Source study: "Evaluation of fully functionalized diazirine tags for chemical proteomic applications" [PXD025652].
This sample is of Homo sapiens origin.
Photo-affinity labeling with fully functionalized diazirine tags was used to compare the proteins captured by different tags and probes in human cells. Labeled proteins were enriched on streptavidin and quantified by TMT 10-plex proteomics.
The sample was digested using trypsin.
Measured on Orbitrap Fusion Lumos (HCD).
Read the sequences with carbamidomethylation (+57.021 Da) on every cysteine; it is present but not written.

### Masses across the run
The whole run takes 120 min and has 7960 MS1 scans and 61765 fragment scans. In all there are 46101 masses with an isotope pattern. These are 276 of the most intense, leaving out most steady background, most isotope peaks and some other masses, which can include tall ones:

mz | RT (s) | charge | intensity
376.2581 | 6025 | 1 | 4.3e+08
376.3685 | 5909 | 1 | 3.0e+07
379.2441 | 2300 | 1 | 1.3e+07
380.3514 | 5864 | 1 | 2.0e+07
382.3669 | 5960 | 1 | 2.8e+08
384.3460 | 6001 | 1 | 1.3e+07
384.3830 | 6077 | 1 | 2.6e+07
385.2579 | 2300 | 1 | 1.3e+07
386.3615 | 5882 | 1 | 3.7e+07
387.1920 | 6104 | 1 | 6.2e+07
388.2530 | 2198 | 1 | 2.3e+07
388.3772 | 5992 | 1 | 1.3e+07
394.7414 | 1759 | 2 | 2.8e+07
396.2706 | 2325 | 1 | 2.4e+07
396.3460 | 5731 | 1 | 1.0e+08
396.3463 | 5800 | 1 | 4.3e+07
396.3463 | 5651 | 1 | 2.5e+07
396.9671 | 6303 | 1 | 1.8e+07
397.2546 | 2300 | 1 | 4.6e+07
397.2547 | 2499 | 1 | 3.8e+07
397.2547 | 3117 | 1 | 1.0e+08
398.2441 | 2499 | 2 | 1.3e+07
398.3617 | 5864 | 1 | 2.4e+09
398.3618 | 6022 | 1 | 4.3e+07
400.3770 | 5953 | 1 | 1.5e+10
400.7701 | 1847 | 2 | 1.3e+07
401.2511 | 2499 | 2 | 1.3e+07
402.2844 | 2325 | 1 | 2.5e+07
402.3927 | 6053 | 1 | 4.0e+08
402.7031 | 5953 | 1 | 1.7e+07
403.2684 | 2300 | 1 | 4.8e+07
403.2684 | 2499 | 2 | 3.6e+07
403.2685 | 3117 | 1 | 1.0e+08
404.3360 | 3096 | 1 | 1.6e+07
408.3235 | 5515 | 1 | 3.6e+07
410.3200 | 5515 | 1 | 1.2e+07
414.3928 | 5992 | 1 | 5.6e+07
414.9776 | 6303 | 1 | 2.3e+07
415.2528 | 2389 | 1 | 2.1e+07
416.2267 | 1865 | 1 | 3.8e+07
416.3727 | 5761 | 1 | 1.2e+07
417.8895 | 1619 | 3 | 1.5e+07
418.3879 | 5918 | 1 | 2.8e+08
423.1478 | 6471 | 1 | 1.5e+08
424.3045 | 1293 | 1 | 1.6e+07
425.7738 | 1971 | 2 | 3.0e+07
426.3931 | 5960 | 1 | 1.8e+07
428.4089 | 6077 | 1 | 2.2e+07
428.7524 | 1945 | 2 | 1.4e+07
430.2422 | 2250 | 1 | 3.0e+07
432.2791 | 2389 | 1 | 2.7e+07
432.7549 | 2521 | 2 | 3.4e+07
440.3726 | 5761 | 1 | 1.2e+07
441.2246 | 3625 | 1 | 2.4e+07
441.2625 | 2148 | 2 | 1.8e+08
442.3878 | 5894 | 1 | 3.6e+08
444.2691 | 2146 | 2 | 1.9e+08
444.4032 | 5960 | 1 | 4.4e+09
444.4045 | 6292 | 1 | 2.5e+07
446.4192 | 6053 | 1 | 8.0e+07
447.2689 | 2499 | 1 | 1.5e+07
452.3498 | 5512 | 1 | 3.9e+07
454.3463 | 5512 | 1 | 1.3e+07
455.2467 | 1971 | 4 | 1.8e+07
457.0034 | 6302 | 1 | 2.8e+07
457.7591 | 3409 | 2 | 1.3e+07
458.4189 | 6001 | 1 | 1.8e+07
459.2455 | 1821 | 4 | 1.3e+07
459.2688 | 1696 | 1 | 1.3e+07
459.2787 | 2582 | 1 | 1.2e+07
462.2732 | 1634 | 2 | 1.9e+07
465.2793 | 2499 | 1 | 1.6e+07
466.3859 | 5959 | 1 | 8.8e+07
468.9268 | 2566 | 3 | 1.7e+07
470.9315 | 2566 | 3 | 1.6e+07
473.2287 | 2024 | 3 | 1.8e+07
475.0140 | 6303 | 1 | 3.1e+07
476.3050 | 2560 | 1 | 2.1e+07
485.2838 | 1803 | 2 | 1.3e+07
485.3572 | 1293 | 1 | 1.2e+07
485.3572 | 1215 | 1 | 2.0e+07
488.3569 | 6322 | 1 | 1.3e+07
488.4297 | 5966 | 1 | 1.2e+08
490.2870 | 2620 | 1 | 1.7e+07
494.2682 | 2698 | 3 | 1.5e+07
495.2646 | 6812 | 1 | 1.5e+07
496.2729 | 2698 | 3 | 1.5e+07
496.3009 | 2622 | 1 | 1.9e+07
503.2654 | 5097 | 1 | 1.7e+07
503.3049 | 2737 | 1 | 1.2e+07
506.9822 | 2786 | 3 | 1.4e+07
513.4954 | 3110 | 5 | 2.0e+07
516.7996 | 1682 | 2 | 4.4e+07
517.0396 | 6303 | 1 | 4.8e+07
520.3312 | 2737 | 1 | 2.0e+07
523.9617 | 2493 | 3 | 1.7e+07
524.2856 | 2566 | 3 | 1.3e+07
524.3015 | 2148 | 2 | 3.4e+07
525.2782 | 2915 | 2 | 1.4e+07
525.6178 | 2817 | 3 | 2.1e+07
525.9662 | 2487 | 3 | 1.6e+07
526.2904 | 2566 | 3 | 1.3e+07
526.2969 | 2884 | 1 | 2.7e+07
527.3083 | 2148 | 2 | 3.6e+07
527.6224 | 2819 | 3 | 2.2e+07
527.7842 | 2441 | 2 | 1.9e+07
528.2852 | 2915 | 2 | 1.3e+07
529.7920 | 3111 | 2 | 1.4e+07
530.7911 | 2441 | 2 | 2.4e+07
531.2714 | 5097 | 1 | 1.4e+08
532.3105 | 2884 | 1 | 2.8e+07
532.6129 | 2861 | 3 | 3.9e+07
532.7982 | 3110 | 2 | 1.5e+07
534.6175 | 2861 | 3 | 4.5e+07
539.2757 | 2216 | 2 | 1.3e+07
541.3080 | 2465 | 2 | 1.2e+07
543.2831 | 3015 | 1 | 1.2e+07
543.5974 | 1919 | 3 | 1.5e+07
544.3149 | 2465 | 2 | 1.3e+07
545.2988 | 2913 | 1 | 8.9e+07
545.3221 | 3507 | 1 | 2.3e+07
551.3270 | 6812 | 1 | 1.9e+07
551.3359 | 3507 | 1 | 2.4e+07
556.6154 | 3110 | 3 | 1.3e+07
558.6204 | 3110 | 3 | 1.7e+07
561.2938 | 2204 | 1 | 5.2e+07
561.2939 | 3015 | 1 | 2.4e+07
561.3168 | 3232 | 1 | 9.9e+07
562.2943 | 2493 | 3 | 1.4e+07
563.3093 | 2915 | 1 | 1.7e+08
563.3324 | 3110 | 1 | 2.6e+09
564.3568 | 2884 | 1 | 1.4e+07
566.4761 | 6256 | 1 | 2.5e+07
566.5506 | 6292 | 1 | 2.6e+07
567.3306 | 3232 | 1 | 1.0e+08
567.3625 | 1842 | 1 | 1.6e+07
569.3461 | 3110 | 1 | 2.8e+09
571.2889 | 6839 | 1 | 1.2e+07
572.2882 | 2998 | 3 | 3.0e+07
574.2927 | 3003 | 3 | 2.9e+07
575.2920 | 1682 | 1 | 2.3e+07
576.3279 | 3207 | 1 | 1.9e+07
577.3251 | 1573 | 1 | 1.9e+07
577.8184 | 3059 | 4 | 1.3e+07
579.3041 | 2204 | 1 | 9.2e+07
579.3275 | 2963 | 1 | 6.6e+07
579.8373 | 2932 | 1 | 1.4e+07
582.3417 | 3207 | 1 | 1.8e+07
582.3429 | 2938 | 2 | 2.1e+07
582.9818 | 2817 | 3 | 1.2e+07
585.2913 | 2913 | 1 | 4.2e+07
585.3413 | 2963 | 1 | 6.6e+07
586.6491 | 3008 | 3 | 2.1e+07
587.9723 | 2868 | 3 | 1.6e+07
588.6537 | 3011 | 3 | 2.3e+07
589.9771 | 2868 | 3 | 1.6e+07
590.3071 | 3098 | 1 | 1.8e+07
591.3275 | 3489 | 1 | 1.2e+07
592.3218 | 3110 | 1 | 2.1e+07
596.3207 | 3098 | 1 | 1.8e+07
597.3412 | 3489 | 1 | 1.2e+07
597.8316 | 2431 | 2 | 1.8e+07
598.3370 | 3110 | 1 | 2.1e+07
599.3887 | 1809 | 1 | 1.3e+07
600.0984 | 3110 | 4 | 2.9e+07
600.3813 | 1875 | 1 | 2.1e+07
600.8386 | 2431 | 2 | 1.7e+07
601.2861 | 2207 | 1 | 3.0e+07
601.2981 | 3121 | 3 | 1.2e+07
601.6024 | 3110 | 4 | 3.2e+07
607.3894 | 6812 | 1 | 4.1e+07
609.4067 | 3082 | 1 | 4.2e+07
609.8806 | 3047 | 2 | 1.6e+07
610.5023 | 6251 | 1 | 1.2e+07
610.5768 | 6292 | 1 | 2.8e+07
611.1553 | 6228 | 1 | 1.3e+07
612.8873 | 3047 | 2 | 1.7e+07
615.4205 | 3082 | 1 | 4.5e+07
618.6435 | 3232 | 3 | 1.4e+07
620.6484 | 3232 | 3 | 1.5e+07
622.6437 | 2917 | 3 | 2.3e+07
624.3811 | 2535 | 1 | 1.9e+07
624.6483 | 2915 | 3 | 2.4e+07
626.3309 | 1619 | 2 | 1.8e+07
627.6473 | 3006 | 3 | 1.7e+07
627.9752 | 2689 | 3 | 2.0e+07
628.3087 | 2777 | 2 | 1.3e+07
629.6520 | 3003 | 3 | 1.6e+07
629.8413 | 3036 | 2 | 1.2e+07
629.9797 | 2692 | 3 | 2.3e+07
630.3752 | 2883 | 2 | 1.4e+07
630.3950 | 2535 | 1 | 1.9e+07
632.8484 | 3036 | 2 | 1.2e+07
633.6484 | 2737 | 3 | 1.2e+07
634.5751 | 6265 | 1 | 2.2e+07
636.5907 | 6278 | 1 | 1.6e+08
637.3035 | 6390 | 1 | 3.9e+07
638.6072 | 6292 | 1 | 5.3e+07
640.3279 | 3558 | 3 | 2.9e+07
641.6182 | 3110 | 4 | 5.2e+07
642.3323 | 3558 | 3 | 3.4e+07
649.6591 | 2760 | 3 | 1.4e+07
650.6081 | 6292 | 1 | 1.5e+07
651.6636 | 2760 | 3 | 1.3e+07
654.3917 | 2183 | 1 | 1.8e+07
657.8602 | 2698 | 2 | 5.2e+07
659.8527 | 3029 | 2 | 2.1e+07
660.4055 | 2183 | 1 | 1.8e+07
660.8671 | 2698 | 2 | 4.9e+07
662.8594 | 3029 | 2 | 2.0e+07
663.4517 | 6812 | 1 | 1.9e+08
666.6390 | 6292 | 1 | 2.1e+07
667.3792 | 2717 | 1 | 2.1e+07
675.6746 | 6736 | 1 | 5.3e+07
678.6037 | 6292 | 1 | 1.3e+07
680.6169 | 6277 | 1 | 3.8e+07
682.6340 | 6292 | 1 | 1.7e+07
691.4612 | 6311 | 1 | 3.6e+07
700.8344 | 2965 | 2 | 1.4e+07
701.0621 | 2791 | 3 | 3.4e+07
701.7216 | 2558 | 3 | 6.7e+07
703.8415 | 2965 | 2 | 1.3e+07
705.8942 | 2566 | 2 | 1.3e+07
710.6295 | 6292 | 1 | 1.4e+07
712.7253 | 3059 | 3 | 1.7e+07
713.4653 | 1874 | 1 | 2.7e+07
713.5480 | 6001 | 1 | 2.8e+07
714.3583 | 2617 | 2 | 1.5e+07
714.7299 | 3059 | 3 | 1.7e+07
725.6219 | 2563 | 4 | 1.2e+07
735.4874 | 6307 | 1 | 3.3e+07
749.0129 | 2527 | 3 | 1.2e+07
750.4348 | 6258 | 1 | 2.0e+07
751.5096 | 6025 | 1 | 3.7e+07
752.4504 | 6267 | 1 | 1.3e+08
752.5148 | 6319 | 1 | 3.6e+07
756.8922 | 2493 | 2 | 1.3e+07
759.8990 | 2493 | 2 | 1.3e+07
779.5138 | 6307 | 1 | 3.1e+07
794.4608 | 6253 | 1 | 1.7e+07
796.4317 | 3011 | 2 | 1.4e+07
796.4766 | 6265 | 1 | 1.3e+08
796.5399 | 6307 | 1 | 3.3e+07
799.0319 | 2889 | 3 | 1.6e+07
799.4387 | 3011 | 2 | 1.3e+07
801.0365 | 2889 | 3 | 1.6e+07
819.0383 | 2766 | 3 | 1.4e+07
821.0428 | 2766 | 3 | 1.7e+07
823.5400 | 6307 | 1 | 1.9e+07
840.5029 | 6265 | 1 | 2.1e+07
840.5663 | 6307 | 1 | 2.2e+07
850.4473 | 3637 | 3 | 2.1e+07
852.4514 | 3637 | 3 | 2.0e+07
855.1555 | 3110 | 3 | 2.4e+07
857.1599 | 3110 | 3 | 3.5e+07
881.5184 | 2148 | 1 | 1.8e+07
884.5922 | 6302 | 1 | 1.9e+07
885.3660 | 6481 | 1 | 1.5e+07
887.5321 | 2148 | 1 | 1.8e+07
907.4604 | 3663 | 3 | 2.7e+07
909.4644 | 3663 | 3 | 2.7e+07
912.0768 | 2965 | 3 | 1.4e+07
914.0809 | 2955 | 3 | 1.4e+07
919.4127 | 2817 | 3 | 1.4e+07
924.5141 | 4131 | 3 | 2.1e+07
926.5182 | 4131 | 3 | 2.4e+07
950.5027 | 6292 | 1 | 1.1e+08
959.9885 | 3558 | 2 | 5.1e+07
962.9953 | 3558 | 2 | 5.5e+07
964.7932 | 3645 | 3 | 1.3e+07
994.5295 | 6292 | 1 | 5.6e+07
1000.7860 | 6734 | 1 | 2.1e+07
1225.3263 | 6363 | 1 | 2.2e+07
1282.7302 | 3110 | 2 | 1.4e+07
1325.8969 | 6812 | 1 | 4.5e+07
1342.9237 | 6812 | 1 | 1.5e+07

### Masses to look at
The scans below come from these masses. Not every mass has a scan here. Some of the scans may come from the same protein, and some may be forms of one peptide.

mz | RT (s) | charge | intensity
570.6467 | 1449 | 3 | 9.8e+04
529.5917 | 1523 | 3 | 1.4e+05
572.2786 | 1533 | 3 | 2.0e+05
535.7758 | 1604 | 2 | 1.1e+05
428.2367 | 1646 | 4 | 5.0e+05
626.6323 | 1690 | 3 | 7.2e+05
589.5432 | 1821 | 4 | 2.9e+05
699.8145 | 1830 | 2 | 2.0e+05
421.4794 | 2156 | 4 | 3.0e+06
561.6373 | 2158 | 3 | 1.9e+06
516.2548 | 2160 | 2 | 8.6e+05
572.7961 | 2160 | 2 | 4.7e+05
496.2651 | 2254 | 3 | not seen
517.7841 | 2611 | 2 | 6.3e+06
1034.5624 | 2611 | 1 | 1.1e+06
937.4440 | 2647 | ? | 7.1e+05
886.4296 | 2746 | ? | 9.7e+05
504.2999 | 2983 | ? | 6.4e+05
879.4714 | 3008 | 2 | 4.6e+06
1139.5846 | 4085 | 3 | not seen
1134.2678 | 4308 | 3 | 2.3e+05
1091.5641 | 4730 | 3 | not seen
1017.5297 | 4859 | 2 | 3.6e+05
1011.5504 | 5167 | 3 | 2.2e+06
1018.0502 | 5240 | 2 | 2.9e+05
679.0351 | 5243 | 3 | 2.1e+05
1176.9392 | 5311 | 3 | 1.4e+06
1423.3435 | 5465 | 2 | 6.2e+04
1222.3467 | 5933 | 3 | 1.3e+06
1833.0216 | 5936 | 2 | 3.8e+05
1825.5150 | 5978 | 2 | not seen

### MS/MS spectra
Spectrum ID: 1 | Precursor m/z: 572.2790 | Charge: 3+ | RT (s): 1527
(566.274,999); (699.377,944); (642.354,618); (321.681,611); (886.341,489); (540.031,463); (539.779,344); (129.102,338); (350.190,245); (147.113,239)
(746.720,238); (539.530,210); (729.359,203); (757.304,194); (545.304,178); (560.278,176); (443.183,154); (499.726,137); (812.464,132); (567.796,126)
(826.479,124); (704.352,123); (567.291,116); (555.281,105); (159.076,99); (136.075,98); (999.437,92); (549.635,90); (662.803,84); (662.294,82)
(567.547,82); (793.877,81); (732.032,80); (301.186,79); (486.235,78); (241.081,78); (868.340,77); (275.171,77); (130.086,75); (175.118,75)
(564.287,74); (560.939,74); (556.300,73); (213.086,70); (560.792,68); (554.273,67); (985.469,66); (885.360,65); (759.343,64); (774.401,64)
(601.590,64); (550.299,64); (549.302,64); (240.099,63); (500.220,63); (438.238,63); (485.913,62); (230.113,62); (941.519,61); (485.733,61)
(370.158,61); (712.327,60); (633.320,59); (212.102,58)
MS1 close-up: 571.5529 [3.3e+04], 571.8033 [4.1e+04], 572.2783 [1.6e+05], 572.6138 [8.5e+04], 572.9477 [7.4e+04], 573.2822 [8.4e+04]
Peptide: QESDKGEELGPGNVQK
Match confidence: 99%
Protein: Mitochondrial carrier homolog 2 (MTCH2, Q9Y6C9)
Interpreted peaks: 129.102 = y1-H2O; 130.086 = y1-NH3; 147.113 = y1; 212.102 = int GPG; 230.113 = a2; 240.099 = b2-H2O; 241.081 = b2-NH3; 275.171 = y2; 321.681 = y6^2+; 350.190 = y7^2+; 443.183 = b8-H2O^2+; 499.726 = b9-H2O^2+; 500.220 = b9-NH3^2+; 545.304 = y5; 555.281 = y11-H2O^2+; 564.287 = y11^2+; 566.274 = precursor-H2O^3+; 642.354 = y6; 662.294 = b13-H2O^2+; 699.377 = y7; 712.327 = b14-NH3^2+; 729.359 = y14^2+; 757.304 = b7-NH3; 793.877 = y15^2+; 812.464 = y8; 885.360 = b8-H2O; 886.341 = b8-NH3; 999.437 = b9-NH3

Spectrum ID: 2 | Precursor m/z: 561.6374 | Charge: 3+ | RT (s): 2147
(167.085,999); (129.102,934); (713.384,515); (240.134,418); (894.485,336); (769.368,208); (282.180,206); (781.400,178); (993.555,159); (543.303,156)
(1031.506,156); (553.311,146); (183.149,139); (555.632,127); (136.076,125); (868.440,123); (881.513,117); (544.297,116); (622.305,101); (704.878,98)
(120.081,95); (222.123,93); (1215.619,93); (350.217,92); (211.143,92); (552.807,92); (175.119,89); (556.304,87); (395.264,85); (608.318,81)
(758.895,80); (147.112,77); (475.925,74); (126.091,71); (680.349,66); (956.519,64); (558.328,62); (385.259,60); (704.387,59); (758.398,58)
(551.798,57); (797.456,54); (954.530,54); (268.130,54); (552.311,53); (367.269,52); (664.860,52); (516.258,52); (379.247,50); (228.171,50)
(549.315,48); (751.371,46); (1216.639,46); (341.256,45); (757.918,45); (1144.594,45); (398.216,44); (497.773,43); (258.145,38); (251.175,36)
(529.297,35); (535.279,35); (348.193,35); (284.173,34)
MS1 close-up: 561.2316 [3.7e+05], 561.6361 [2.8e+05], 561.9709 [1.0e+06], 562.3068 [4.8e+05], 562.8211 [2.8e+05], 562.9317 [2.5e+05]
Peptide: EKPLALYVFSHNHK
Match confidence: 99%
Protein: Aldehyde dehydrogenase family 3 member A2 (ALDH3A2, P51648)
Interpreted peaks: 120.081 = imm. F; 129.102 = y1-H2O; 136.076 = imm. Y; 147.112 = y1; 240.134 = b2-H2O; 258.145 = b2; 282.180 = int PLA; 284.173 = y2; 348.193 = int ALY; 395.264 = int PLAL; 398.216 = y3; 475.925 = y12^3+; 516.258 = y8^2+; 535.279 = y4; 555.632 = precursor-H2O^3+; 558.328 = int PLALY; 608.318 = y10^2+; 622.305 = y5; 664.860 = y11^2+; 704.387 = y12-H2O^2+; 704.878 = y12-NH3^2+; 713.384 = y12^2+; 751.371 = y6-H2O; 769.368 = y6; 797.456 = b7-H2O; 868.440 = y7; 1031.506 = y8; 1144.594 = y9; 1215.619 = y10

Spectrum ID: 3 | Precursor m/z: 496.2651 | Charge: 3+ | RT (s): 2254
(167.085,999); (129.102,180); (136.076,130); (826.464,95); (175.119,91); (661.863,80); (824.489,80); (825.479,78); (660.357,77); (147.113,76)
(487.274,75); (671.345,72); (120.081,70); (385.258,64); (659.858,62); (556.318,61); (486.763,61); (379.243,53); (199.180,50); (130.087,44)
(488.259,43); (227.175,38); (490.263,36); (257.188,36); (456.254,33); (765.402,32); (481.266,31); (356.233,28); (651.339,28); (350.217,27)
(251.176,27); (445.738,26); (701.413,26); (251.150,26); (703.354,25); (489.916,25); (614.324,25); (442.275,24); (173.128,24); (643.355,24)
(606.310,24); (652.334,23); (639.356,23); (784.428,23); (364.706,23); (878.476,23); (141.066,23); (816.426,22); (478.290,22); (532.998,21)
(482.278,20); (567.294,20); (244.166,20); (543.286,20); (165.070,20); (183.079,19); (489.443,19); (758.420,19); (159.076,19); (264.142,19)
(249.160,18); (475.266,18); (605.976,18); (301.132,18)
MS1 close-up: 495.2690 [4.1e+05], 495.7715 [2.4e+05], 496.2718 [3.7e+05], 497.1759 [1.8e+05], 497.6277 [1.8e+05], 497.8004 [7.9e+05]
Peptide: RDALSQLM(ox)NGPIR
Match confidence: 90%
Protein: Retinoid-inducible serine carboxypeptidase (SCPEP1, Q9HB40)
Interpreted peaks: 175.119 = y1; 385.258 = y3; 442.275 = y4; 456.254 = b4; 490.263 = precursor-H2O^3+; 543.286 = b5; 556.318 = y5; 639.356 = y6-CH4SO; 671.345 = b6; 703.354 = y6; 784.428 = b7

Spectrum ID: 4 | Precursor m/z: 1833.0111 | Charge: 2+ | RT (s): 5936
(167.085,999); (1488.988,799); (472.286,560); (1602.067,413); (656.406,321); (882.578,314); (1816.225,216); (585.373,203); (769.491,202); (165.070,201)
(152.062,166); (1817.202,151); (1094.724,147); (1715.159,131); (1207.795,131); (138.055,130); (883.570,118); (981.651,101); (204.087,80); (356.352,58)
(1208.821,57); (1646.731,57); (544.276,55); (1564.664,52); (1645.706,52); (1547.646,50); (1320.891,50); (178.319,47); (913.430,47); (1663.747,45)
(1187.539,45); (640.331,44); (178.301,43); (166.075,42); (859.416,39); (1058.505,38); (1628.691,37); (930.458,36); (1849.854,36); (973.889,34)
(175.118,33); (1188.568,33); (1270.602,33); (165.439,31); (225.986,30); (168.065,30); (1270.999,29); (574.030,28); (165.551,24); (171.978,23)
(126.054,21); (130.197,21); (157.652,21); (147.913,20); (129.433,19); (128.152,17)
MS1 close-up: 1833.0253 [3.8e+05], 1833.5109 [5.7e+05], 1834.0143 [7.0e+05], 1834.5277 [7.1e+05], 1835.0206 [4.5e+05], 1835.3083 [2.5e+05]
Peptide: LTNTNISDAQEM(ox)ETVWTILPAIILVLIALPSLR
Match confidence: 99%
Protein: Cytochrome c oxidase subunit 2 (MT-CO2, P00403)
Interpreted peaks: 175.118 = y1; 472.286 = y4; 544.276 = b5; 585.373 = y5; 640.331 = b6-NH3; 656.406 = y6; 769.491 = y7; 859.416 = b8; 882.578 = y8; 913.430 = b9-NH3; 930.458 = b9; 981.651 = y9; 1058.505 = b10; 1094.724 = y10; 1187.539 = b11; 1207.795 = y11; 1320.891 = y12; 1488.988 = y14; 1547.646 = b14-NH3; 1564.664 = b14; 1602.067 = y15; 1645.706 = b15-H2O; 1646.731 = b15-NH3; 1663.747 = b15; 1715.159 = y16; 1816.225 = y17; 1849.854 = b16

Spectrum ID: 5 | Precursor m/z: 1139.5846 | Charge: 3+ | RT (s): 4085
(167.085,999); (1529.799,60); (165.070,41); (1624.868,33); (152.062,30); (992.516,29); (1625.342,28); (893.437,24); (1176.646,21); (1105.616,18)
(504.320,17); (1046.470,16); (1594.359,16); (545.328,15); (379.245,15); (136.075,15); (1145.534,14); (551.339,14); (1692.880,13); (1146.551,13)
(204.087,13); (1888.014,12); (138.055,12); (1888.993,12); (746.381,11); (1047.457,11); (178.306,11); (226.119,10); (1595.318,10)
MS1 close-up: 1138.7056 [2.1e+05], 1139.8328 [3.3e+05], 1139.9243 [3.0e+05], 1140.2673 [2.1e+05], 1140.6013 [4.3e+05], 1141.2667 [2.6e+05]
Peptide: KLVYPPGFM(ox)GLAASLYYPQQAIVFAQVSGER
Match confidence: 90%
Protein: MICOS complex subunit MIC26 (APOO, Q9BUR5)
Interpreted peaks: 136.075 = imm. Y; 504.320 = b4; 746.381 = y7; 893.437 = y8; 992.516 = y9; 1105.616 = y10; 1176.646 = y11; 1529.799 = y14; 1692.880 = y15

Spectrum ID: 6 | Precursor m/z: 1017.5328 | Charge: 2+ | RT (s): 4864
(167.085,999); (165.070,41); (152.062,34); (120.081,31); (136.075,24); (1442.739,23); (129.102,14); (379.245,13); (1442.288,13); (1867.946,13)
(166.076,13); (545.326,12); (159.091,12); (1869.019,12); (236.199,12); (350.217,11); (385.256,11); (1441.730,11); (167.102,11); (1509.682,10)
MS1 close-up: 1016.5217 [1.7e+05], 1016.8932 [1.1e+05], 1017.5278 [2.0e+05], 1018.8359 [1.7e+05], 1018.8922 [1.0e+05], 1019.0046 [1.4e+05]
Peptide: unassigned

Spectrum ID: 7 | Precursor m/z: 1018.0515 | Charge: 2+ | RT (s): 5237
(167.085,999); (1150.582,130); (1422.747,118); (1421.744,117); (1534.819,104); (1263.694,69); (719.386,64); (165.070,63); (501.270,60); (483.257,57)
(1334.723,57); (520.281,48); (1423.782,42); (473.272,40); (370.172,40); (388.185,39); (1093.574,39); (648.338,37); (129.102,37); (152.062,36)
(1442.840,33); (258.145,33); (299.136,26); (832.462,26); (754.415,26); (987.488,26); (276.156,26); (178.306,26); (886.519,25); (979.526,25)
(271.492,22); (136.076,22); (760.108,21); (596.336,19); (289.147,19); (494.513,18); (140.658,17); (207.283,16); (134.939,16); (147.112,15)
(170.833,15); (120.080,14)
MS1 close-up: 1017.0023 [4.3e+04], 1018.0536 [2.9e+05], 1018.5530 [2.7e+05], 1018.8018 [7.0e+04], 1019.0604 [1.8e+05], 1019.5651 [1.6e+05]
Peptide: AATSGILSALGNFLAQMIEK
Match confidence: 99%
Protein: Peroxisomal membrane protein 2 (PXMP2, Q9NR77)
Interpreted peaks: 120.080 = imm. F; 129.102 = y1-H2O; 147.112 = y1; 258.145 = y2-H2O; 276.156 = y2; 370.172 = b5-H2O; 388.185 = b5; 473.272 = a6; 483.257 = b6-H2O; 501.270 = b6; 520.281 = y4; 596.336 = b7-H2O; 648.338 = y5; 719.386 = y6; 754.415 = b9-H2O; 832.462 = y7; 979.526 = y8; 1093.574 = y9; 1150.582 = y10; 1263.694 = y11; 1334.723 = y12; 1421.744 = y13; 1422.747 = y13 isotope; 1534.819 = y14

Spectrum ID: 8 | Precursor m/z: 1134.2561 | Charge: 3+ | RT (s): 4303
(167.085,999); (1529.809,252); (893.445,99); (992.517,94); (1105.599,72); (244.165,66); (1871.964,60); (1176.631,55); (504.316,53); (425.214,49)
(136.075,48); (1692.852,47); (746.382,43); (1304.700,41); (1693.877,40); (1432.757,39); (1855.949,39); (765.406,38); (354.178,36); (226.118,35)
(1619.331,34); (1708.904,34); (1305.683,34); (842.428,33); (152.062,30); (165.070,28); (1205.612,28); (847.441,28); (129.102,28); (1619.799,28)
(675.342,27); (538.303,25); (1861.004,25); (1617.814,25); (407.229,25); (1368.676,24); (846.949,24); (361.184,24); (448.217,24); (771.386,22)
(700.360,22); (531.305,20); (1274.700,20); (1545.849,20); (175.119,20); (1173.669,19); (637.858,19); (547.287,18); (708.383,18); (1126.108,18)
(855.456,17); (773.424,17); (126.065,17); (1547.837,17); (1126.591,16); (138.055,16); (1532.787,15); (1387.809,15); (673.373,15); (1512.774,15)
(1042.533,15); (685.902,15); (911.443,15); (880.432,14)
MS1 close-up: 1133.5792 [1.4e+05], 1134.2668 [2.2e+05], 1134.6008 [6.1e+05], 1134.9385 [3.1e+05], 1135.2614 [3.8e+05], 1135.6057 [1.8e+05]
Compared with scan 5, this peptide measures about 15.99 Da lighter. The peaks in common include scan 5's b4, y7, y8, y9, y10, y11, y14 and y15.
Peptide: KLVYPPGFMGLAASLYYPQQAIVFAQVSGER
Match confidence: 99%
Protein: MICOS complex subunit MIC26 (APOO, Q9BUR5)
Interpreted peaks: 136.075 = imm. Y; 175.119 = y1; 226.118 = int PQ; 354.178 = int PQQ; 361.184 = y3; 425.214 = int PQQA; 448.217 = y4; 504.316 = b4; 547.287 = y5; 637.858 = b12^2+; 673.373 = b13^2+; 675.342 = y6; 708.383 = b14-NH3^2+; 746.382 = y7; 765.406 = y14^2+; 773.424 = b15^2+; 846.949 = y15^2+; 893.445 = y8; 992.517 = y9; 1105.599 = y10; 1176.631 = y11; 1274.700 = b12; 1304.700 = y12; 1432.757 = b14; 1512.774 = y14-NH3; 1529.809 = y14; 1545.849 = b15; 1692.852 = y15; 1708.904 = b16; 1855.949 = y16; 1871.964 = b17

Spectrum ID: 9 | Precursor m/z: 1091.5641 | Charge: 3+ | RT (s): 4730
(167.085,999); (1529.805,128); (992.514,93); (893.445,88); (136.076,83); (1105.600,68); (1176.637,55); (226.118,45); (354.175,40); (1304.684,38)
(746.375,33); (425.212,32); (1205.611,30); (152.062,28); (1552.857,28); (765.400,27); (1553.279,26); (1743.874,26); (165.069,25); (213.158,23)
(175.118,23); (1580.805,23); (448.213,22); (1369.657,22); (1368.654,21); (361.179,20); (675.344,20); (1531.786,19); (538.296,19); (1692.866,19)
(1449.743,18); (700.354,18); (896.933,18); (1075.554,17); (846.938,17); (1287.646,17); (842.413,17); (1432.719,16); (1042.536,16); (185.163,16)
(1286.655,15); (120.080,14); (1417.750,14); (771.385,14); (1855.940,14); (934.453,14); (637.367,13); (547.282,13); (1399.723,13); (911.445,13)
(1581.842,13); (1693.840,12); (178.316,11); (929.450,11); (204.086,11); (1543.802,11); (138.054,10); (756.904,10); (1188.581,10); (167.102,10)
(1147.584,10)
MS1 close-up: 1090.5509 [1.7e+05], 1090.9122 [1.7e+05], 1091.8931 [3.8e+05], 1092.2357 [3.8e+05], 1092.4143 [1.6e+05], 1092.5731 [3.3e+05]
Against scan 8, the neutral mass is about 128.08 Da lighter. The peaks in common include scan 8's y9, y10, y11, y14, y14^2+, y15, y15^2+ and y16. Shifted by that mass: scan 8's b14 to 1304.684 (b13 here), b15 to 1417.750 (b14 here), b16 to 1580.805 (b15 here), b17 to 1743.874 (b16 here).
Peptide: LVYPPGFMGLAASLYYPQQAIVFAQVSGER
Match confidence: 99%
Protein: MICOS complex subunit MIC26 (APOO, Q9BUR5)
Interpreted peaks: 120.080 = imm. F; 136.076 = imm. Y; 175.118 = y1; 185.163 = a2; 213.158 = b2; 354.175 = int PQQ; 361.179 = y3; 425.212 = int PQQA; 448.213 = y4; 538.296 = int PQQAI; 547.282 = y5; 637.367 = int PQQAIV; 675.344 = y6; 746.375 = y7; 756.904 = y14-NH3^2+; 765.400 = y14^2+; 846.938 = y15^2+; 893.445 = y8; 992.514 = y9; 1075.554 = b10; 1105.600 = y10; 1147.584 = y21-NH3^2+; 1176.637 = y11; 1286.655 = b13-H2O; 1287.646 = y12-NH3; 1304.684 = b13; 1399.723 = b14-H2O; 1417.750 = b14; 1529.805 = y14; 1580.805 = b15; 1692.866 = y15; 1743.874 = b16; 1855.940 = y16

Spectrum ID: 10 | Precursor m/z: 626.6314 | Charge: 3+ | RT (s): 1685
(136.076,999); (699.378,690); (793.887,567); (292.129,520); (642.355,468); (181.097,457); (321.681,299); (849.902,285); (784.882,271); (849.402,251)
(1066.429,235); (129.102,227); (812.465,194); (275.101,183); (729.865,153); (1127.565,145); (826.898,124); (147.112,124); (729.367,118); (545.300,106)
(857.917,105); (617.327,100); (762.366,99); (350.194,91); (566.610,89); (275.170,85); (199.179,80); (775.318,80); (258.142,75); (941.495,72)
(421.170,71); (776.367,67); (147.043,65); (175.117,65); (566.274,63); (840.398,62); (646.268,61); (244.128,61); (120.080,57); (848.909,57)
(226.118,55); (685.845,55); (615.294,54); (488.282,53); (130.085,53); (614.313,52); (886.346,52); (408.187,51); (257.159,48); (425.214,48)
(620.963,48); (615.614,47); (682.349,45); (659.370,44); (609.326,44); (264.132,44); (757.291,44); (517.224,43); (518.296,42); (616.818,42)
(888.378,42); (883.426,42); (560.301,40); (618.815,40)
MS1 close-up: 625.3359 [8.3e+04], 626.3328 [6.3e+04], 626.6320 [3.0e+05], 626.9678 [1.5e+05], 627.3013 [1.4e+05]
Relative to scan 1, this peptide measures about 163.06 Da heavier. The peaks in common include scan 1's y5, y6, y6^2+, y7, y7^2+, y8, y14^2+ and y15^2+.
Peptide: YQESDKGEELGPGNVQK
Match confidence: 99%
Protein: Mitochondrial carrier homolog 2 (MTCH2, Q9Y6C9)
Interpreted peaks: 129.102 = y1-H2O; 130.085 = y1-NH3; 136.076 = imm. Y; 147.112 = y1; 244.128 = int DK; 257.159 = y2-H2O; 258.142 = y2-NH3; 264.132 = a2; 275.101 = b2-NH3; 275.170 = y2; 292.129 = b2; 321.681 = y6^2+; 350.194 = y7^2+; 421.170 = b3; 488.282 = y4; 545.300 = y5; 620.963 = precursor-NH3^3+; 642.355 = y6; 682.349 = y7-NH3; 685.845 = y13^2+; 699.378 = y7; 729.367 = y14^2+; 729.865 = y14^2+ isotope; 784.882 = y15-H2O^2+; 793.887 = y15^2+; 812.465 = y8; 848.909 = y16-H2O^2+; 849.402 = y16-NH3^2+; 849.902 = y16-NH3^2+ isotope; 857.917 = y16^2+; 941.495 = y9; 1066.429 = b9; 1127.565 = y11

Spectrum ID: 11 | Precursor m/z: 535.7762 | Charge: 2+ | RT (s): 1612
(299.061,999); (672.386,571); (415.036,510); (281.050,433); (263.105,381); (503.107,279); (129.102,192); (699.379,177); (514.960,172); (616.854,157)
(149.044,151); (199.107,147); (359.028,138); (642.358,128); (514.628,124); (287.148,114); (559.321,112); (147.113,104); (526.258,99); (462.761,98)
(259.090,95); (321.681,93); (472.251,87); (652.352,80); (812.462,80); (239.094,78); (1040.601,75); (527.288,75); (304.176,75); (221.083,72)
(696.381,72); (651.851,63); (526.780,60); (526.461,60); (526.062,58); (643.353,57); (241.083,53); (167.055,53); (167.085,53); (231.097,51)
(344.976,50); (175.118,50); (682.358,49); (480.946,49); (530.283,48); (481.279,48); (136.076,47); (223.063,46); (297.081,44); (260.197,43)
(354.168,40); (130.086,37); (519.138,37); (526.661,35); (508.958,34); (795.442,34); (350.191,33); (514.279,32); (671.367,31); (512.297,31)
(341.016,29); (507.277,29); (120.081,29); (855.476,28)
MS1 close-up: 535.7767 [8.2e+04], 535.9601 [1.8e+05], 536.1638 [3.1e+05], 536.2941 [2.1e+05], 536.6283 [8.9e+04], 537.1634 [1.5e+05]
Against scan 1, this peptide measures about 644.28 Da lighter. Shared peaks include that scan's y1, y6, y6^2+, y7, y7^2+ and y8.
Peptide: EELGPGNVQK
Match confidence: 99%
Protein: Mitochondrial carrier homolog 2 (MTCH2, Q9Y6C9)
Interpreted peaks: 129.102 = y1-H2O; 130.086 = y1-NH3; 147.113 = y1; 231.097 = a2; 241.083 = b2-H2O; 259.090 = b2; 321.681 = y6^2+; 350.191 = y7^2+; 354.168 = b3-H2O; 526.258 = b5; 526.780 = precursor-H2O^2+; 642.358 = y6; 682.358 = y7-NH3; 699.379 = y7; 795.442 = y8-NH3; 812.462 = y8

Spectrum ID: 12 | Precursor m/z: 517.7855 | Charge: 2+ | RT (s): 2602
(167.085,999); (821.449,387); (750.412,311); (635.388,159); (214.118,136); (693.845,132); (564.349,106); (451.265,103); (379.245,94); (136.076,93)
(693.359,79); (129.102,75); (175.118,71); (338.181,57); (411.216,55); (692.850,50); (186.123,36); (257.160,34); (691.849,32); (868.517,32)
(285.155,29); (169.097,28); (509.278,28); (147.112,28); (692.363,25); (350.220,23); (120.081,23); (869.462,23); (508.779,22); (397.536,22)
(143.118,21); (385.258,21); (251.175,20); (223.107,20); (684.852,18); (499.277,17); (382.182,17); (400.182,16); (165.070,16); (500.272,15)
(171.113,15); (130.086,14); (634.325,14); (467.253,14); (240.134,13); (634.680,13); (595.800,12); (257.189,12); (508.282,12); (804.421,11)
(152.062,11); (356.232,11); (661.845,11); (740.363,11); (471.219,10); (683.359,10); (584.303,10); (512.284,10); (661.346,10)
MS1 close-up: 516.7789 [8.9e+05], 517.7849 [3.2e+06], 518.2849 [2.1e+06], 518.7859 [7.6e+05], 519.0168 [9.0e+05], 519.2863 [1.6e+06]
Peptide: GGVADALLYR
Match confidence: 99%
Protein: Cytochrome c oxidase subunit 7A2, mitochondrial (COX7A2, P14406)
Interpreted peaks: 136.076 = imm. Y; 143.118 = int VA-CO; 171.113 = int VA; 175.118 = y1; 186.123 = a3; 214.118 = b3; 257.160 = a4; 285.155 = b4; 338.181 = y2; 400.182 = b5; 451.265 = y3; 471.219 = b6; 508.779 = precursor-H2O^2+; 509.278 = precursor-H2O^2+ isotope; 564.349 = y4; 584.303 = b7; 635.388 = y5; 750.412 = y6; 804.421 = y7-NH3; 821.449 = y7

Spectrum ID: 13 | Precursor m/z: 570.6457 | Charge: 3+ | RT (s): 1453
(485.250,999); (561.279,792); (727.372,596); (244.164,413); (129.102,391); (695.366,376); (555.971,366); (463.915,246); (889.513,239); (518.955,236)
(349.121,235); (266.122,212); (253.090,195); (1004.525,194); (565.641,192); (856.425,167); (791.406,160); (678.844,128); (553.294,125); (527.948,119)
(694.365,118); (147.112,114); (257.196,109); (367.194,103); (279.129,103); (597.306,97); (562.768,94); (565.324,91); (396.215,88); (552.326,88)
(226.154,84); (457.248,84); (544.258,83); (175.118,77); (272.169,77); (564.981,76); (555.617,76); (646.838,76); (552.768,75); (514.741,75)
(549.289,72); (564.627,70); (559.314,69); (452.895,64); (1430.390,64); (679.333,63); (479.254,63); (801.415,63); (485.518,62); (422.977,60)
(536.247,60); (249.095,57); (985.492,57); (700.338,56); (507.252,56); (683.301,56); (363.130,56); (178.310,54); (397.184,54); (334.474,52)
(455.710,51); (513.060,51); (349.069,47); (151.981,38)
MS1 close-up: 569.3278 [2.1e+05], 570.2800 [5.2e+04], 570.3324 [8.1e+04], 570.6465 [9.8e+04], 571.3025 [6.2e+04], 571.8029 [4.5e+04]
Peptide: KKPPM(ox)NSMR(me2)GGLPPR
Match confidence: 20%
Other contenders: KKPPMNSM(ox)R(me2)GGLPPR (15%)
Protein: RNA-binding protein EWS (EWSR1, Q01844), if the peptide is right
Interpreted peaks, assuming the first: 129.102 = b2^2+; 175.118 = y1; 226.154 = b4^2+; 257.196 = b2; 272.169 = y2; 452.895 = y12^3+; 485.250 = y13^3+; 527.948 = y14^3+; 549.289 = b9-NH3^2+; 678.844 = y12^2+; 694.365 = b6-H2O; 695.366 = y13-CH4SO^2+; 727.372 = y13^2+; 791.406 = y14^2+

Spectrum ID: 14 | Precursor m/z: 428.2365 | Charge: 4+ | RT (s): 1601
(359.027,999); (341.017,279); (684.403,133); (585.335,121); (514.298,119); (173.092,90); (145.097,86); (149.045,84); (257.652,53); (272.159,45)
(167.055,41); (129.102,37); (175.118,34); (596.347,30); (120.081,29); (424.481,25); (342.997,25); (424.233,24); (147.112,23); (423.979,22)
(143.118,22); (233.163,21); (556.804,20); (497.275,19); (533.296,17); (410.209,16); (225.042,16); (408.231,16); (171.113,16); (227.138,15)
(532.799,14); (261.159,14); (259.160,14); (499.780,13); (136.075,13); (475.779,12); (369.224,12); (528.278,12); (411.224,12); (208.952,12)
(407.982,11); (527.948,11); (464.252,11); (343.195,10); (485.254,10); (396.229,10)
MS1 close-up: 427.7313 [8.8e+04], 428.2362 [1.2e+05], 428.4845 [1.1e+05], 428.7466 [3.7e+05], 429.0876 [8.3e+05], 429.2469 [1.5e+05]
Peptide: KKPPM(ox)NSMR(me2)GGLPPR
Match confidence: 35%
Protein: RNA-binding protein EWS (EWSR1, Q01844), if the peptide is right
Interpreted peaks: 129.102 = b2^2+; 175.118 = y1; 369.224 = y3; 410.209 = b11^3+; 423.979 = precursor-NH3^4+; 424.233 = precursor-NH3^4+ isotope; 424.481 = precursor-NH3^4+ 2nd isotope; 485.254 = y13^3+; 499.780 = y9^2+; 527.948 = y14^3+; 556.804 = y10^2+; 596.347 = y6

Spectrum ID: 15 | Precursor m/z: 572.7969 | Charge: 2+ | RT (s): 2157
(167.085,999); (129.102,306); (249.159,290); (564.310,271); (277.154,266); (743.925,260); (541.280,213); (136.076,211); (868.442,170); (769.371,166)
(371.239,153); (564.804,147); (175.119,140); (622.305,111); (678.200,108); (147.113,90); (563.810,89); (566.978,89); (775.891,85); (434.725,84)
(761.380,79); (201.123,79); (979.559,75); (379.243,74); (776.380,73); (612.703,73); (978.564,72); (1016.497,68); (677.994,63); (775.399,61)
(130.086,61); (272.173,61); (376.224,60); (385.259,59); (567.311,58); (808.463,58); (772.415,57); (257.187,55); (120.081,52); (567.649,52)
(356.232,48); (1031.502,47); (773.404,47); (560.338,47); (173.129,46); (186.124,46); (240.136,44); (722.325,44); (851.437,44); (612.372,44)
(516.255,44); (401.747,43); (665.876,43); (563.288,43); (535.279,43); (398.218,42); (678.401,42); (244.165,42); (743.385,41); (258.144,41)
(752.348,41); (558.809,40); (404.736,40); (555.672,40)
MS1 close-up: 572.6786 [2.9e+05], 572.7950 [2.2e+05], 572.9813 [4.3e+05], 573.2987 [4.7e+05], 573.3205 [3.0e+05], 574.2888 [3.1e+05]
Against scan 2, the neutral mass is about 538.31 Da lighter. The two peak together, so the shorter may have broken off the longer in the ion source. Recurring here: scan 2's y1, y3, y4, y5, y6, y7, y8 and y8^2+.
Peptide: LYVFSHNHK
Match confidence: 99%
Protein: Aldehyde dehydrogenase family 3 member A2 (ALDH3A2, P51648)
Interpreted peaks: 120.081 = imm. F; 129.102 = y1-H2O; 130.086 = y1-NH3; 136.076 = imm. Y; 147.113 = y1; 249.159 = a2; 277.154 = b2; 376.224 = b3; 398.218 = y3; 434.725 = y7^2+; 516.255 = y8^2+; 535.279 = y4; 622.305 = y5; 752.348 = y6-NH3; 769.371 = y6; 868.442 = y7; 1031.502 = y8

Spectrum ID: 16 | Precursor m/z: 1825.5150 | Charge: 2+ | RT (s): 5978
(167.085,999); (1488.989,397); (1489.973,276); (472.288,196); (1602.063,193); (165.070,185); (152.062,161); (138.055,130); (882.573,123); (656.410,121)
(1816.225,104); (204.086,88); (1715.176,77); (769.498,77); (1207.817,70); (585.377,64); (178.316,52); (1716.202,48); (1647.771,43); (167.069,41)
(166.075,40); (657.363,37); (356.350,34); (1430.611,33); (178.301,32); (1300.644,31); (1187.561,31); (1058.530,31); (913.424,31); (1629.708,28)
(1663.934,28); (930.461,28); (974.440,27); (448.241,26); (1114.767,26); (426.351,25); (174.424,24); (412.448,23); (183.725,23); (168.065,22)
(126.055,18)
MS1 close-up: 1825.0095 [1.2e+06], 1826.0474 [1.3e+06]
Peptide: LTNTNISDAQEMETVWTILPAIILVLIALPSLR via the M+1 peak
Match confidence: 90%
Protein: Cytochrome c oxidase subunit 2 (MT-CO2, P00403)
Interpreted peaks: 472.288 = y4; 585.377 = y5; 656.410 = y6; 657.363 = b6; 769.498 = y7; 882.573 = y8; 913.424 = b9-NH3; 930.461 = b9; 1058.530 = b10; 1187.561 = b11; 1207.817 = y11; 1430.611 = b13-NH3; 1488.989 = y14; 1602.063 = y15; 1647.771 = b15; 1715.176 = y16; 1816.225 = y17

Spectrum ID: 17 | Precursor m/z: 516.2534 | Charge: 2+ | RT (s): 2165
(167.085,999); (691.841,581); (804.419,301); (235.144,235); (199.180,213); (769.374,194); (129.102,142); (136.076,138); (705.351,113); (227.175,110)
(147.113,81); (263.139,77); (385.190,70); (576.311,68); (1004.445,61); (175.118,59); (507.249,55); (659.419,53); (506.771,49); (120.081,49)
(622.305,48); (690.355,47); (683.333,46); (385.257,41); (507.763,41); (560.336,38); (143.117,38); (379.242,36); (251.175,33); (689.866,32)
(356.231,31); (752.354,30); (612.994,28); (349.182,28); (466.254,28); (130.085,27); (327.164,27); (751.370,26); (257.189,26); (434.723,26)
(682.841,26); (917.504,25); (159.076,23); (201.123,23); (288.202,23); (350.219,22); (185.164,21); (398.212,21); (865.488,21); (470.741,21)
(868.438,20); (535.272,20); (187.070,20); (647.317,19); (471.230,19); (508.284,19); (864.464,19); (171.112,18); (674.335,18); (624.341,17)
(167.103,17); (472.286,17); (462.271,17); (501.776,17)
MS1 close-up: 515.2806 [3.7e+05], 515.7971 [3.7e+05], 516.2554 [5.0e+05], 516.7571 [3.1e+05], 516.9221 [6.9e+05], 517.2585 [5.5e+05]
Against scan 15, this peptide measures about 113.09 Da lighter. The two peak together, so the shorter may have broken off the longer in the ion source. Recurring here: scan 15's y1, y3, y4, y5, y6, y7 and y7^2+. Moved by the same mass: scan 15's b3 to 263.139 (b2 here).
Peptide: YVFSHNHK
Match confidence: 99%
Protein: Aldehyde dehydrogenase family 3 member A2 (ALDH3A2, P51648)
Interpreted peaks: 120.081 = imm. F; 129.102 = y1-H2O; 130.085 = y1-NH3; 136.076 = imm. Y; 147.113 = y1; 235.144 = a2; 263.139 = b2; 385.190 = y6^2+; 398.212 = y3; 434.723 = y7^2+; 507.249 = precursor-H2O^2+; 535.272 = y4; 622.305 = y5; 752.354 = y6-NH3; 769.374 = y6; 868.438 = y7

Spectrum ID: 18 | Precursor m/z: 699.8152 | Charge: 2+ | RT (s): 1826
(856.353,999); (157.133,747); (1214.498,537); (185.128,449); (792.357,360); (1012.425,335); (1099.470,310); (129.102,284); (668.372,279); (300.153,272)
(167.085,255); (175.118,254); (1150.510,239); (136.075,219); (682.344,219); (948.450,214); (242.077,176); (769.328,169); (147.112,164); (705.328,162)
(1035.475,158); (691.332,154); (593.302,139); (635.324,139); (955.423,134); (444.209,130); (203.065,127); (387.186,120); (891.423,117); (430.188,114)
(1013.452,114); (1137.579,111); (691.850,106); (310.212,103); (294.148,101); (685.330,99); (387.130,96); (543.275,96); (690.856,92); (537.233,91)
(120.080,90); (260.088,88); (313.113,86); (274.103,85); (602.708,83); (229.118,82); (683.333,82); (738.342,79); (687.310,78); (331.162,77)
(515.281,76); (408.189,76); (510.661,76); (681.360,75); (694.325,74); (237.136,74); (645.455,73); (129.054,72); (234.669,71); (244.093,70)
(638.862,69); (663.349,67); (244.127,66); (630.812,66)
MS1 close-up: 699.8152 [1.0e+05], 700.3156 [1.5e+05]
Peptide: ALDSGVSTMNEM(ox)K
Match confidence: 98%
Protein: Mitochondrial carrier homolog 2 (MTCH2, Q9Y6C9)
Interpreted peaks: 129.102 = y1-H2O; 147.112 = y1; 157.133 = a2; 185.128 = b2; 203.065 = int DS; 229.118 = int LD; 242.077 = int DSG-H2O; 244.093 = int NE; 244.127 = int SGV; 260.088 = int DSG; 294.148 = y2; 300.153 = b3; 331.162 = int SGVS; 387.186 = b4; 444.209 = b5; 515.281 = a6; 537.233 = y4; 543.275 = b6; 769.328 = y6; 792.357 = y7-CH4SO; 856.353 = y7; 891.423 = y8-CH4SO; 955.423 = y8; 1035.475 = y10-CH4SO; 1099.470 = y10; 1214.498 = y11

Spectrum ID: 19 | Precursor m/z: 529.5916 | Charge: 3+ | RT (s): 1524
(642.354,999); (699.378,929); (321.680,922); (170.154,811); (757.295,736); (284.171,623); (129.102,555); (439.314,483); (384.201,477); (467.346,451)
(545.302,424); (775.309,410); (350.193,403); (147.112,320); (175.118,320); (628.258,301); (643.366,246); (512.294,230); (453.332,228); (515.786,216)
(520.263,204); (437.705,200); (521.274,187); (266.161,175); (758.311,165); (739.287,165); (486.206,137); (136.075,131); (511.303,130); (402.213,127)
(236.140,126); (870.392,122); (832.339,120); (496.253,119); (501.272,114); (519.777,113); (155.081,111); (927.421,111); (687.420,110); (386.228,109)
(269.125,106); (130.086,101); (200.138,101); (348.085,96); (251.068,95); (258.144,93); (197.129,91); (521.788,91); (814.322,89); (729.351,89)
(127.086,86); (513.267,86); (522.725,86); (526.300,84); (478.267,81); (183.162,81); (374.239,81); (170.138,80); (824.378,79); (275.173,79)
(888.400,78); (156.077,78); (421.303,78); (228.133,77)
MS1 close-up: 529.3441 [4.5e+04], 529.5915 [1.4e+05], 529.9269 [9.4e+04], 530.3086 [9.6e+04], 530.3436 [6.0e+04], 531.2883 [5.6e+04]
Against scan 1, the neutral mass is about 128.06 Da lighter. Recurring here: that scan's y1, y2, y5, y6, y6^2+, y7 and y7^2+.
Peptide: ESDKGEELGPGNVQK
Match confidence: 99%
Protein: Mitochondrial carrier homolog 2 (MTCH2, Q9Y6C9)
Interpreted peaks: 127.086 = int GP-CO; 129.102 = y1-H2O; 130.086 = y1-NH3; 147.112 = y1; 155.081 = int GP; 200.138 = int VQ-CO; 228.133 = int VQ; 258.144 = y2-NH3; 269.125 = int PGN; 275.173 = y2; 321.680 = y6^2+; 350.193 = y7^2+; 374.239 = y3; 496.253 = int PGNVQ; 545.302 = y5; 628.258 = b6-H2O; 642.354 = y6; 699.378 = y7; 757.295 = b7-H2O; 775.309 = b7; 888.400 = b8

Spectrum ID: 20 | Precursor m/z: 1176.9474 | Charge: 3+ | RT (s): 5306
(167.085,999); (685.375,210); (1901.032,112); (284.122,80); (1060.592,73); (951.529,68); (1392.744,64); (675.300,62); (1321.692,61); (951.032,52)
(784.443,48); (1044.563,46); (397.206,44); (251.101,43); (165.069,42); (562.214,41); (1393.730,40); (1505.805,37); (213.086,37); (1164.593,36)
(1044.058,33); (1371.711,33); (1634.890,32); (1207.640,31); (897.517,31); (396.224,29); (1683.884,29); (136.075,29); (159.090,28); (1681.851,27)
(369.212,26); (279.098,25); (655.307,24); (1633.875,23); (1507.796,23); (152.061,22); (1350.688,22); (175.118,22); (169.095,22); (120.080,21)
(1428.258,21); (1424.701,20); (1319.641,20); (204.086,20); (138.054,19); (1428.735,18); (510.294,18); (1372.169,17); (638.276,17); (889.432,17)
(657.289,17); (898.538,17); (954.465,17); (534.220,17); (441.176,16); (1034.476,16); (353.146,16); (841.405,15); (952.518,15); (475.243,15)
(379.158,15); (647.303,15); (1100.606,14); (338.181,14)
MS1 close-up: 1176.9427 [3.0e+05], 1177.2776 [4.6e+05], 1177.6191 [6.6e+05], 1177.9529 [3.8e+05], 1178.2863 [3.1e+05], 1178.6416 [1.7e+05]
Peptide: DYPDALITNYYLWPAVQLANFYLVPLHYR
Match confidence: 90%
Protein: Mitochondrial inner membrane protein Mpv17 (MPV17, P39210)
Interpreted peaks: 120.080 = imm. F; 136.075 = imm. Y; 159.090 = imm. W; 175.118 = y1; 251.101 = a2; 279.098 = b2; 284.122 = int PDA; 338.181 = y2; 379.158 = int TNY; 396.224 = int PAVQ; 397.206 = int PDAL; 441.176 = int NYY; 475.243 = y3; 510.294 = int PDALI; 534.220 = a5; 562.214 = b5; 647.303 = a6; 657.289 = b6-H2O; 675.300 = b6; 685.375 = y5; 784.443 = y6; 889.432 = b8; 897.517 = y7; 951.032 = y16^2+; 951.529 = y16^2+ isotope; 1044.058 = y17^2+; 1044.563 = y17^2+ isotope; 1060.592 = y8; 1100.606 = y18^2+; 1207.640 = y9; 1321.692 = y10; 1392.744 = y11; 1505.805 = y12; 1633.875 = y13; 1634.890 = y13 isotope; 1901.032 = y16

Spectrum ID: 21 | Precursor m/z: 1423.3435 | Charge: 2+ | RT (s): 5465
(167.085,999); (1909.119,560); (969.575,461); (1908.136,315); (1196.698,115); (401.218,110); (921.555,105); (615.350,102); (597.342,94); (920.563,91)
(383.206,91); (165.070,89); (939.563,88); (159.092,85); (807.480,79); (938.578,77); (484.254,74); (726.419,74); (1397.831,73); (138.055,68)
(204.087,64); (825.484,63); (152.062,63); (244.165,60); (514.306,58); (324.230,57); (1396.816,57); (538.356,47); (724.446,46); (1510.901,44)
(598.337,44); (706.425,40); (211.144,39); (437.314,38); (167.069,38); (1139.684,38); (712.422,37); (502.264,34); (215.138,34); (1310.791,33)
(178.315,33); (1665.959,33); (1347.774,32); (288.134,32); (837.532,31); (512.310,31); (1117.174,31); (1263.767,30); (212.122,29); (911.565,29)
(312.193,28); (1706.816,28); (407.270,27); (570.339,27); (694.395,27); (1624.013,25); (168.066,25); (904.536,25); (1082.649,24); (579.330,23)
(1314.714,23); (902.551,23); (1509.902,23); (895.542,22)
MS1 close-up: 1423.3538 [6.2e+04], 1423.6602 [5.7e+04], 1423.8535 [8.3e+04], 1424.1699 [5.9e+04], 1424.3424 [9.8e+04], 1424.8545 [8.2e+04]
Peptide: LTWLTPLIPSTLLSLGGLPPLTGFLPK
Match confidence: 99%
Protein: NADH-ubiquinone oxidoreductase chain 2 (MT-ND2, P03891)
Interpreted peaks: 159.092 = imm. W; 215.138 = b2; 244.165 = y2; 312.193 = int LTP; 324.230 = int PLI; 383.206 = b3-H2O; 401.218 = b3; 502.264 = int TWLT; 512.310 = int PSTLL; 514.306 = b4; 597.342 = b5-H2O; 615.350 = b5; 694.395 = b6-H2O; 807.480 = b7-H2O; 825.484 = b7; 920.563 = b8-H2O; 938.578 = b8; 969.575 = y9; 1082.649 = y10; 1139.684 = y11; 1196.698 = y12; 1396.816 = y14; 1397.831 = y14 isotope; 1509.902 = y15; 1908.136 = y19

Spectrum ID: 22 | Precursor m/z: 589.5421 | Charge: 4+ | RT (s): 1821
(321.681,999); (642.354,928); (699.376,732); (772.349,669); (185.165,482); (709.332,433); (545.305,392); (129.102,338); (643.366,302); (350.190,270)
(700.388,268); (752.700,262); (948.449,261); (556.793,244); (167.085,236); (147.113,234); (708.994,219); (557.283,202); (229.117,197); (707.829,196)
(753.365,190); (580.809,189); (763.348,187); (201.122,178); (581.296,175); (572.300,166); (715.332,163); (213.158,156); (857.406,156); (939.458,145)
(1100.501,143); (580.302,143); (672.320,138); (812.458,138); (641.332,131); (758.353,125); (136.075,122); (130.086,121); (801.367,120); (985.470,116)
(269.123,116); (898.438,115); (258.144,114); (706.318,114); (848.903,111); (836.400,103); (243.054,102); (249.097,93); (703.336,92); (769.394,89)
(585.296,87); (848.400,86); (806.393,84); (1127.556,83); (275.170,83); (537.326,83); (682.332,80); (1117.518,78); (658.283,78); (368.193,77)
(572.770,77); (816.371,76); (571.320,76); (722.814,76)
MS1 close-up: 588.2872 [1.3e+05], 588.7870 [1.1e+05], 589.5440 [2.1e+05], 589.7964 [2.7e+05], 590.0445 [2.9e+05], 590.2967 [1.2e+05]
Compared with scan 10, this peptide measures about 477.27 Da heavier. Shared peaks include that scan's y2, y5, y6, y6^2+, y7, y7^2+, y8 and y11. Moved by the same mass: scan 10's b2 to 769.394 (b6 here), b3 to 898.438 (b7 here).
Peptide: VLQHYQESDKGEELGPGNVQK
Match confidence: 99%
Protein: Mitochondrial carrier homolog 2 (MTCH2, Q9Y6C9)
Interpreted peaks: 129.102 = y1-H2O; 130.086 = y1-NH3; 136.075 = imm. Y; 147.113 = y1; 185.165 = a2; 213.158 = b2; 258.144 = y2-NH3; 269.123 = int PGN; 275.170 = y2; 321.681 = y6^2+; 350.190 = y7^2+; 368.193 = int PGNV; 545.305 = y5; 585.296 = precursor-NH3^4+; 641.332 = b5; 642.354 = y6; 672.320 = y18^3+; 699.376 = y7; 707.829 = b12^2+; 752.700 = y20^3+; 763.348 = b13-H2O^2+; 769.394 = b6; 772.349 = b13^2+; 812.458 = y8; 848.400 = b15-H2O^2+; 848.903 = b15-NH3^2+; 857.406 = b15^2+; 898.438 = b7; 939.458 = y17^2+; 985.470 = b8; 1100.501 = b9; 1127.556 = y11

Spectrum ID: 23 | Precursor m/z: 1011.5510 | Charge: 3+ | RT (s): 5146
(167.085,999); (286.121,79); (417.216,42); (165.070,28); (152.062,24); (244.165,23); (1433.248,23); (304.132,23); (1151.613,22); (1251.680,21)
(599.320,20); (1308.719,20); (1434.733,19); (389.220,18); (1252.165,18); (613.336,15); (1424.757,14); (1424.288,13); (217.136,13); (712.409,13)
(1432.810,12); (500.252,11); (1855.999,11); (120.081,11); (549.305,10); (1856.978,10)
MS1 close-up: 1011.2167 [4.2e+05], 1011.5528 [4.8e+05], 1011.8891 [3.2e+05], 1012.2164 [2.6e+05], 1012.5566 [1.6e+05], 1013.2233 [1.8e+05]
Peptide: LLYRATMILTVGGTAYAIYELAVASFPK
Match confidence: 60%
Protein: Cytochrome c oxidase subunit 7A2, mitochondrial (COX7A2, P14406), if the peptide is right
Interpreted peaks: 120.081 = imm. F; 244.165 = y2; 549.305 = y5; 1308.719 = y12; 1856.978 = y18

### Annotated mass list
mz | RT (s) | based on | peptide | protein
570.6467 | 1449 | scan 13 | KKPPM(ox)NSMR(me2)GGLPPR (only a guess) | EWSR1, if the peptide is right
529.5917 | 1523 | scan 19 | ESDKGEELGPGNVQK | MTCH2
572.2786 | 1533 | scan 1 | QESDKGEELGPGNVQK | MTCH2
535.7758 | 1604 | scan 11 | EELGPGNVQK | MTCH2
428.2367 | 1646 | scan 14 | KKPPM(ox)NSMR(me2)GGLPPR (only a guess) | EWSR1, if the peptide is right
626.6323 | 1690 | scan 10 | YQESDKGEELGPGNVQK | MTCH2
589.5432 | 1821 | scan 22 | VLQHYQESDKGEELGPGNVQK | MTCH2
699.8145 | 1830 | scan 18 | ALDSGVSTMNEM(ox)K | MTCH2
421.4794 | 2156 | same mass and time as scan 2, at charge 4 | EKPLALYVFSHNHK | ALDH3A2
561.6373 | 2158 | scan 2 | EKPLALYVFSHNHK | ALDH3A2
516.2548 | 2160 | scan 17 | YVFSHNHK | ALDH3A2
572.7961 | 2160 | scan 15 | LYVFSHNHK | ALDH3A2
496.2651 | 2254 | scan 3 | RDALSQLM(ox)NGPIR | SCPEP1
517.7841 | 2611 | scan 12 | GGVADALLYR | COX7A2
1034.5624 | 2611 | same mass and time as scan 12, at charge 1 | GGVADALLYR | COX7A2
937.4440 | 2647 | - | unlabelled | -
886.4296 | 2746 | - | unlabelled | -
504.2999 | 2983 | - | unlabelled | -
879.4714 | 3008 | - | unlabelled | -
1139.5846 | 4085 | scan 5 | KLVYPPGFM(ox)GLAASLYYPQQAIVFAQVSGER | APOO
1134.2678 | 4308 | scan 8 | KLVYPPGFMGLAASLYYPQQAIVFAQVSGER | APOO
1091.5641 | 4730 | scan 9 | LVYPPGFMGLAASLYYPQQAIVFAQVSGER | APOO
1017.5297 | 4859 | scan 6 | unlabelled | -
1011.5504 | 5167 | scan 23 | LLYRATMILTVGGTAYAIYELAVASFPK (uncertain) | COX7A2, if the peptide is right
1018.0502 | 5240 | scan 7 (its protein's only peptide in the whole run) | AATSGILSALGNFLAQMIEK | PXMP2 (rests on one peptide)
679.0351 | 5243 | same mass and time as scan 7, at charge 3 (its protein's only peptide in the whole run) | AATSGILSALGNFLAQMIEK | PXMP2 (rests on one peptide)
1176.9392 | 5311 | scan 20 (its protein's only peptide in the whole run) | DYPDALITNYYLWPAVQLANFYLVPLHYR | MPV17 (rests on one peptide)
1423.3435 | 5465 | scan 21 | LTWLTPLIPSTLLSLGGLPPLTGFLPK | MT-ND2
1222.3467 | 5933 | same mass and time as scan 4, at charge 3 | LTNTNISDAQEM(ox)ETVWTILPAIILVLIALPSLR | MT-CO2
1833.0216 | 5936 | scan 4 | LTNTNISDAQEM(ox)ETVWTILPAIILVLIALPSLR | MT-CO2
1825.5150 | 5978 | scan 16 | LTNTNISDAQEMETVWTILPAIILVLIALPSLR via the M+1 peak | MT-CO2

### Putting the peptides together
- Scans 1, 10, 11, 18, 19 and 22: 6 peptides of Mitochondrial carrier homolog 2 (MTCH2, Q9Y6C9). These scans cover residues 91-111 and 207-219 of its 303 residues.
- Scans 2, 15 and 17: 3 peptides of Aldehyde dehydrogenase family 3 member A2 (ALDH3A2, P51648). These scans cover residues 356-369 of its 485 residues.
- Scans 5, 8 and 9: 2 peptides of MICOS complex subunit MIC26 (APOO, Q9BUR5). These scans cover residues 135-165 of its 198 residues.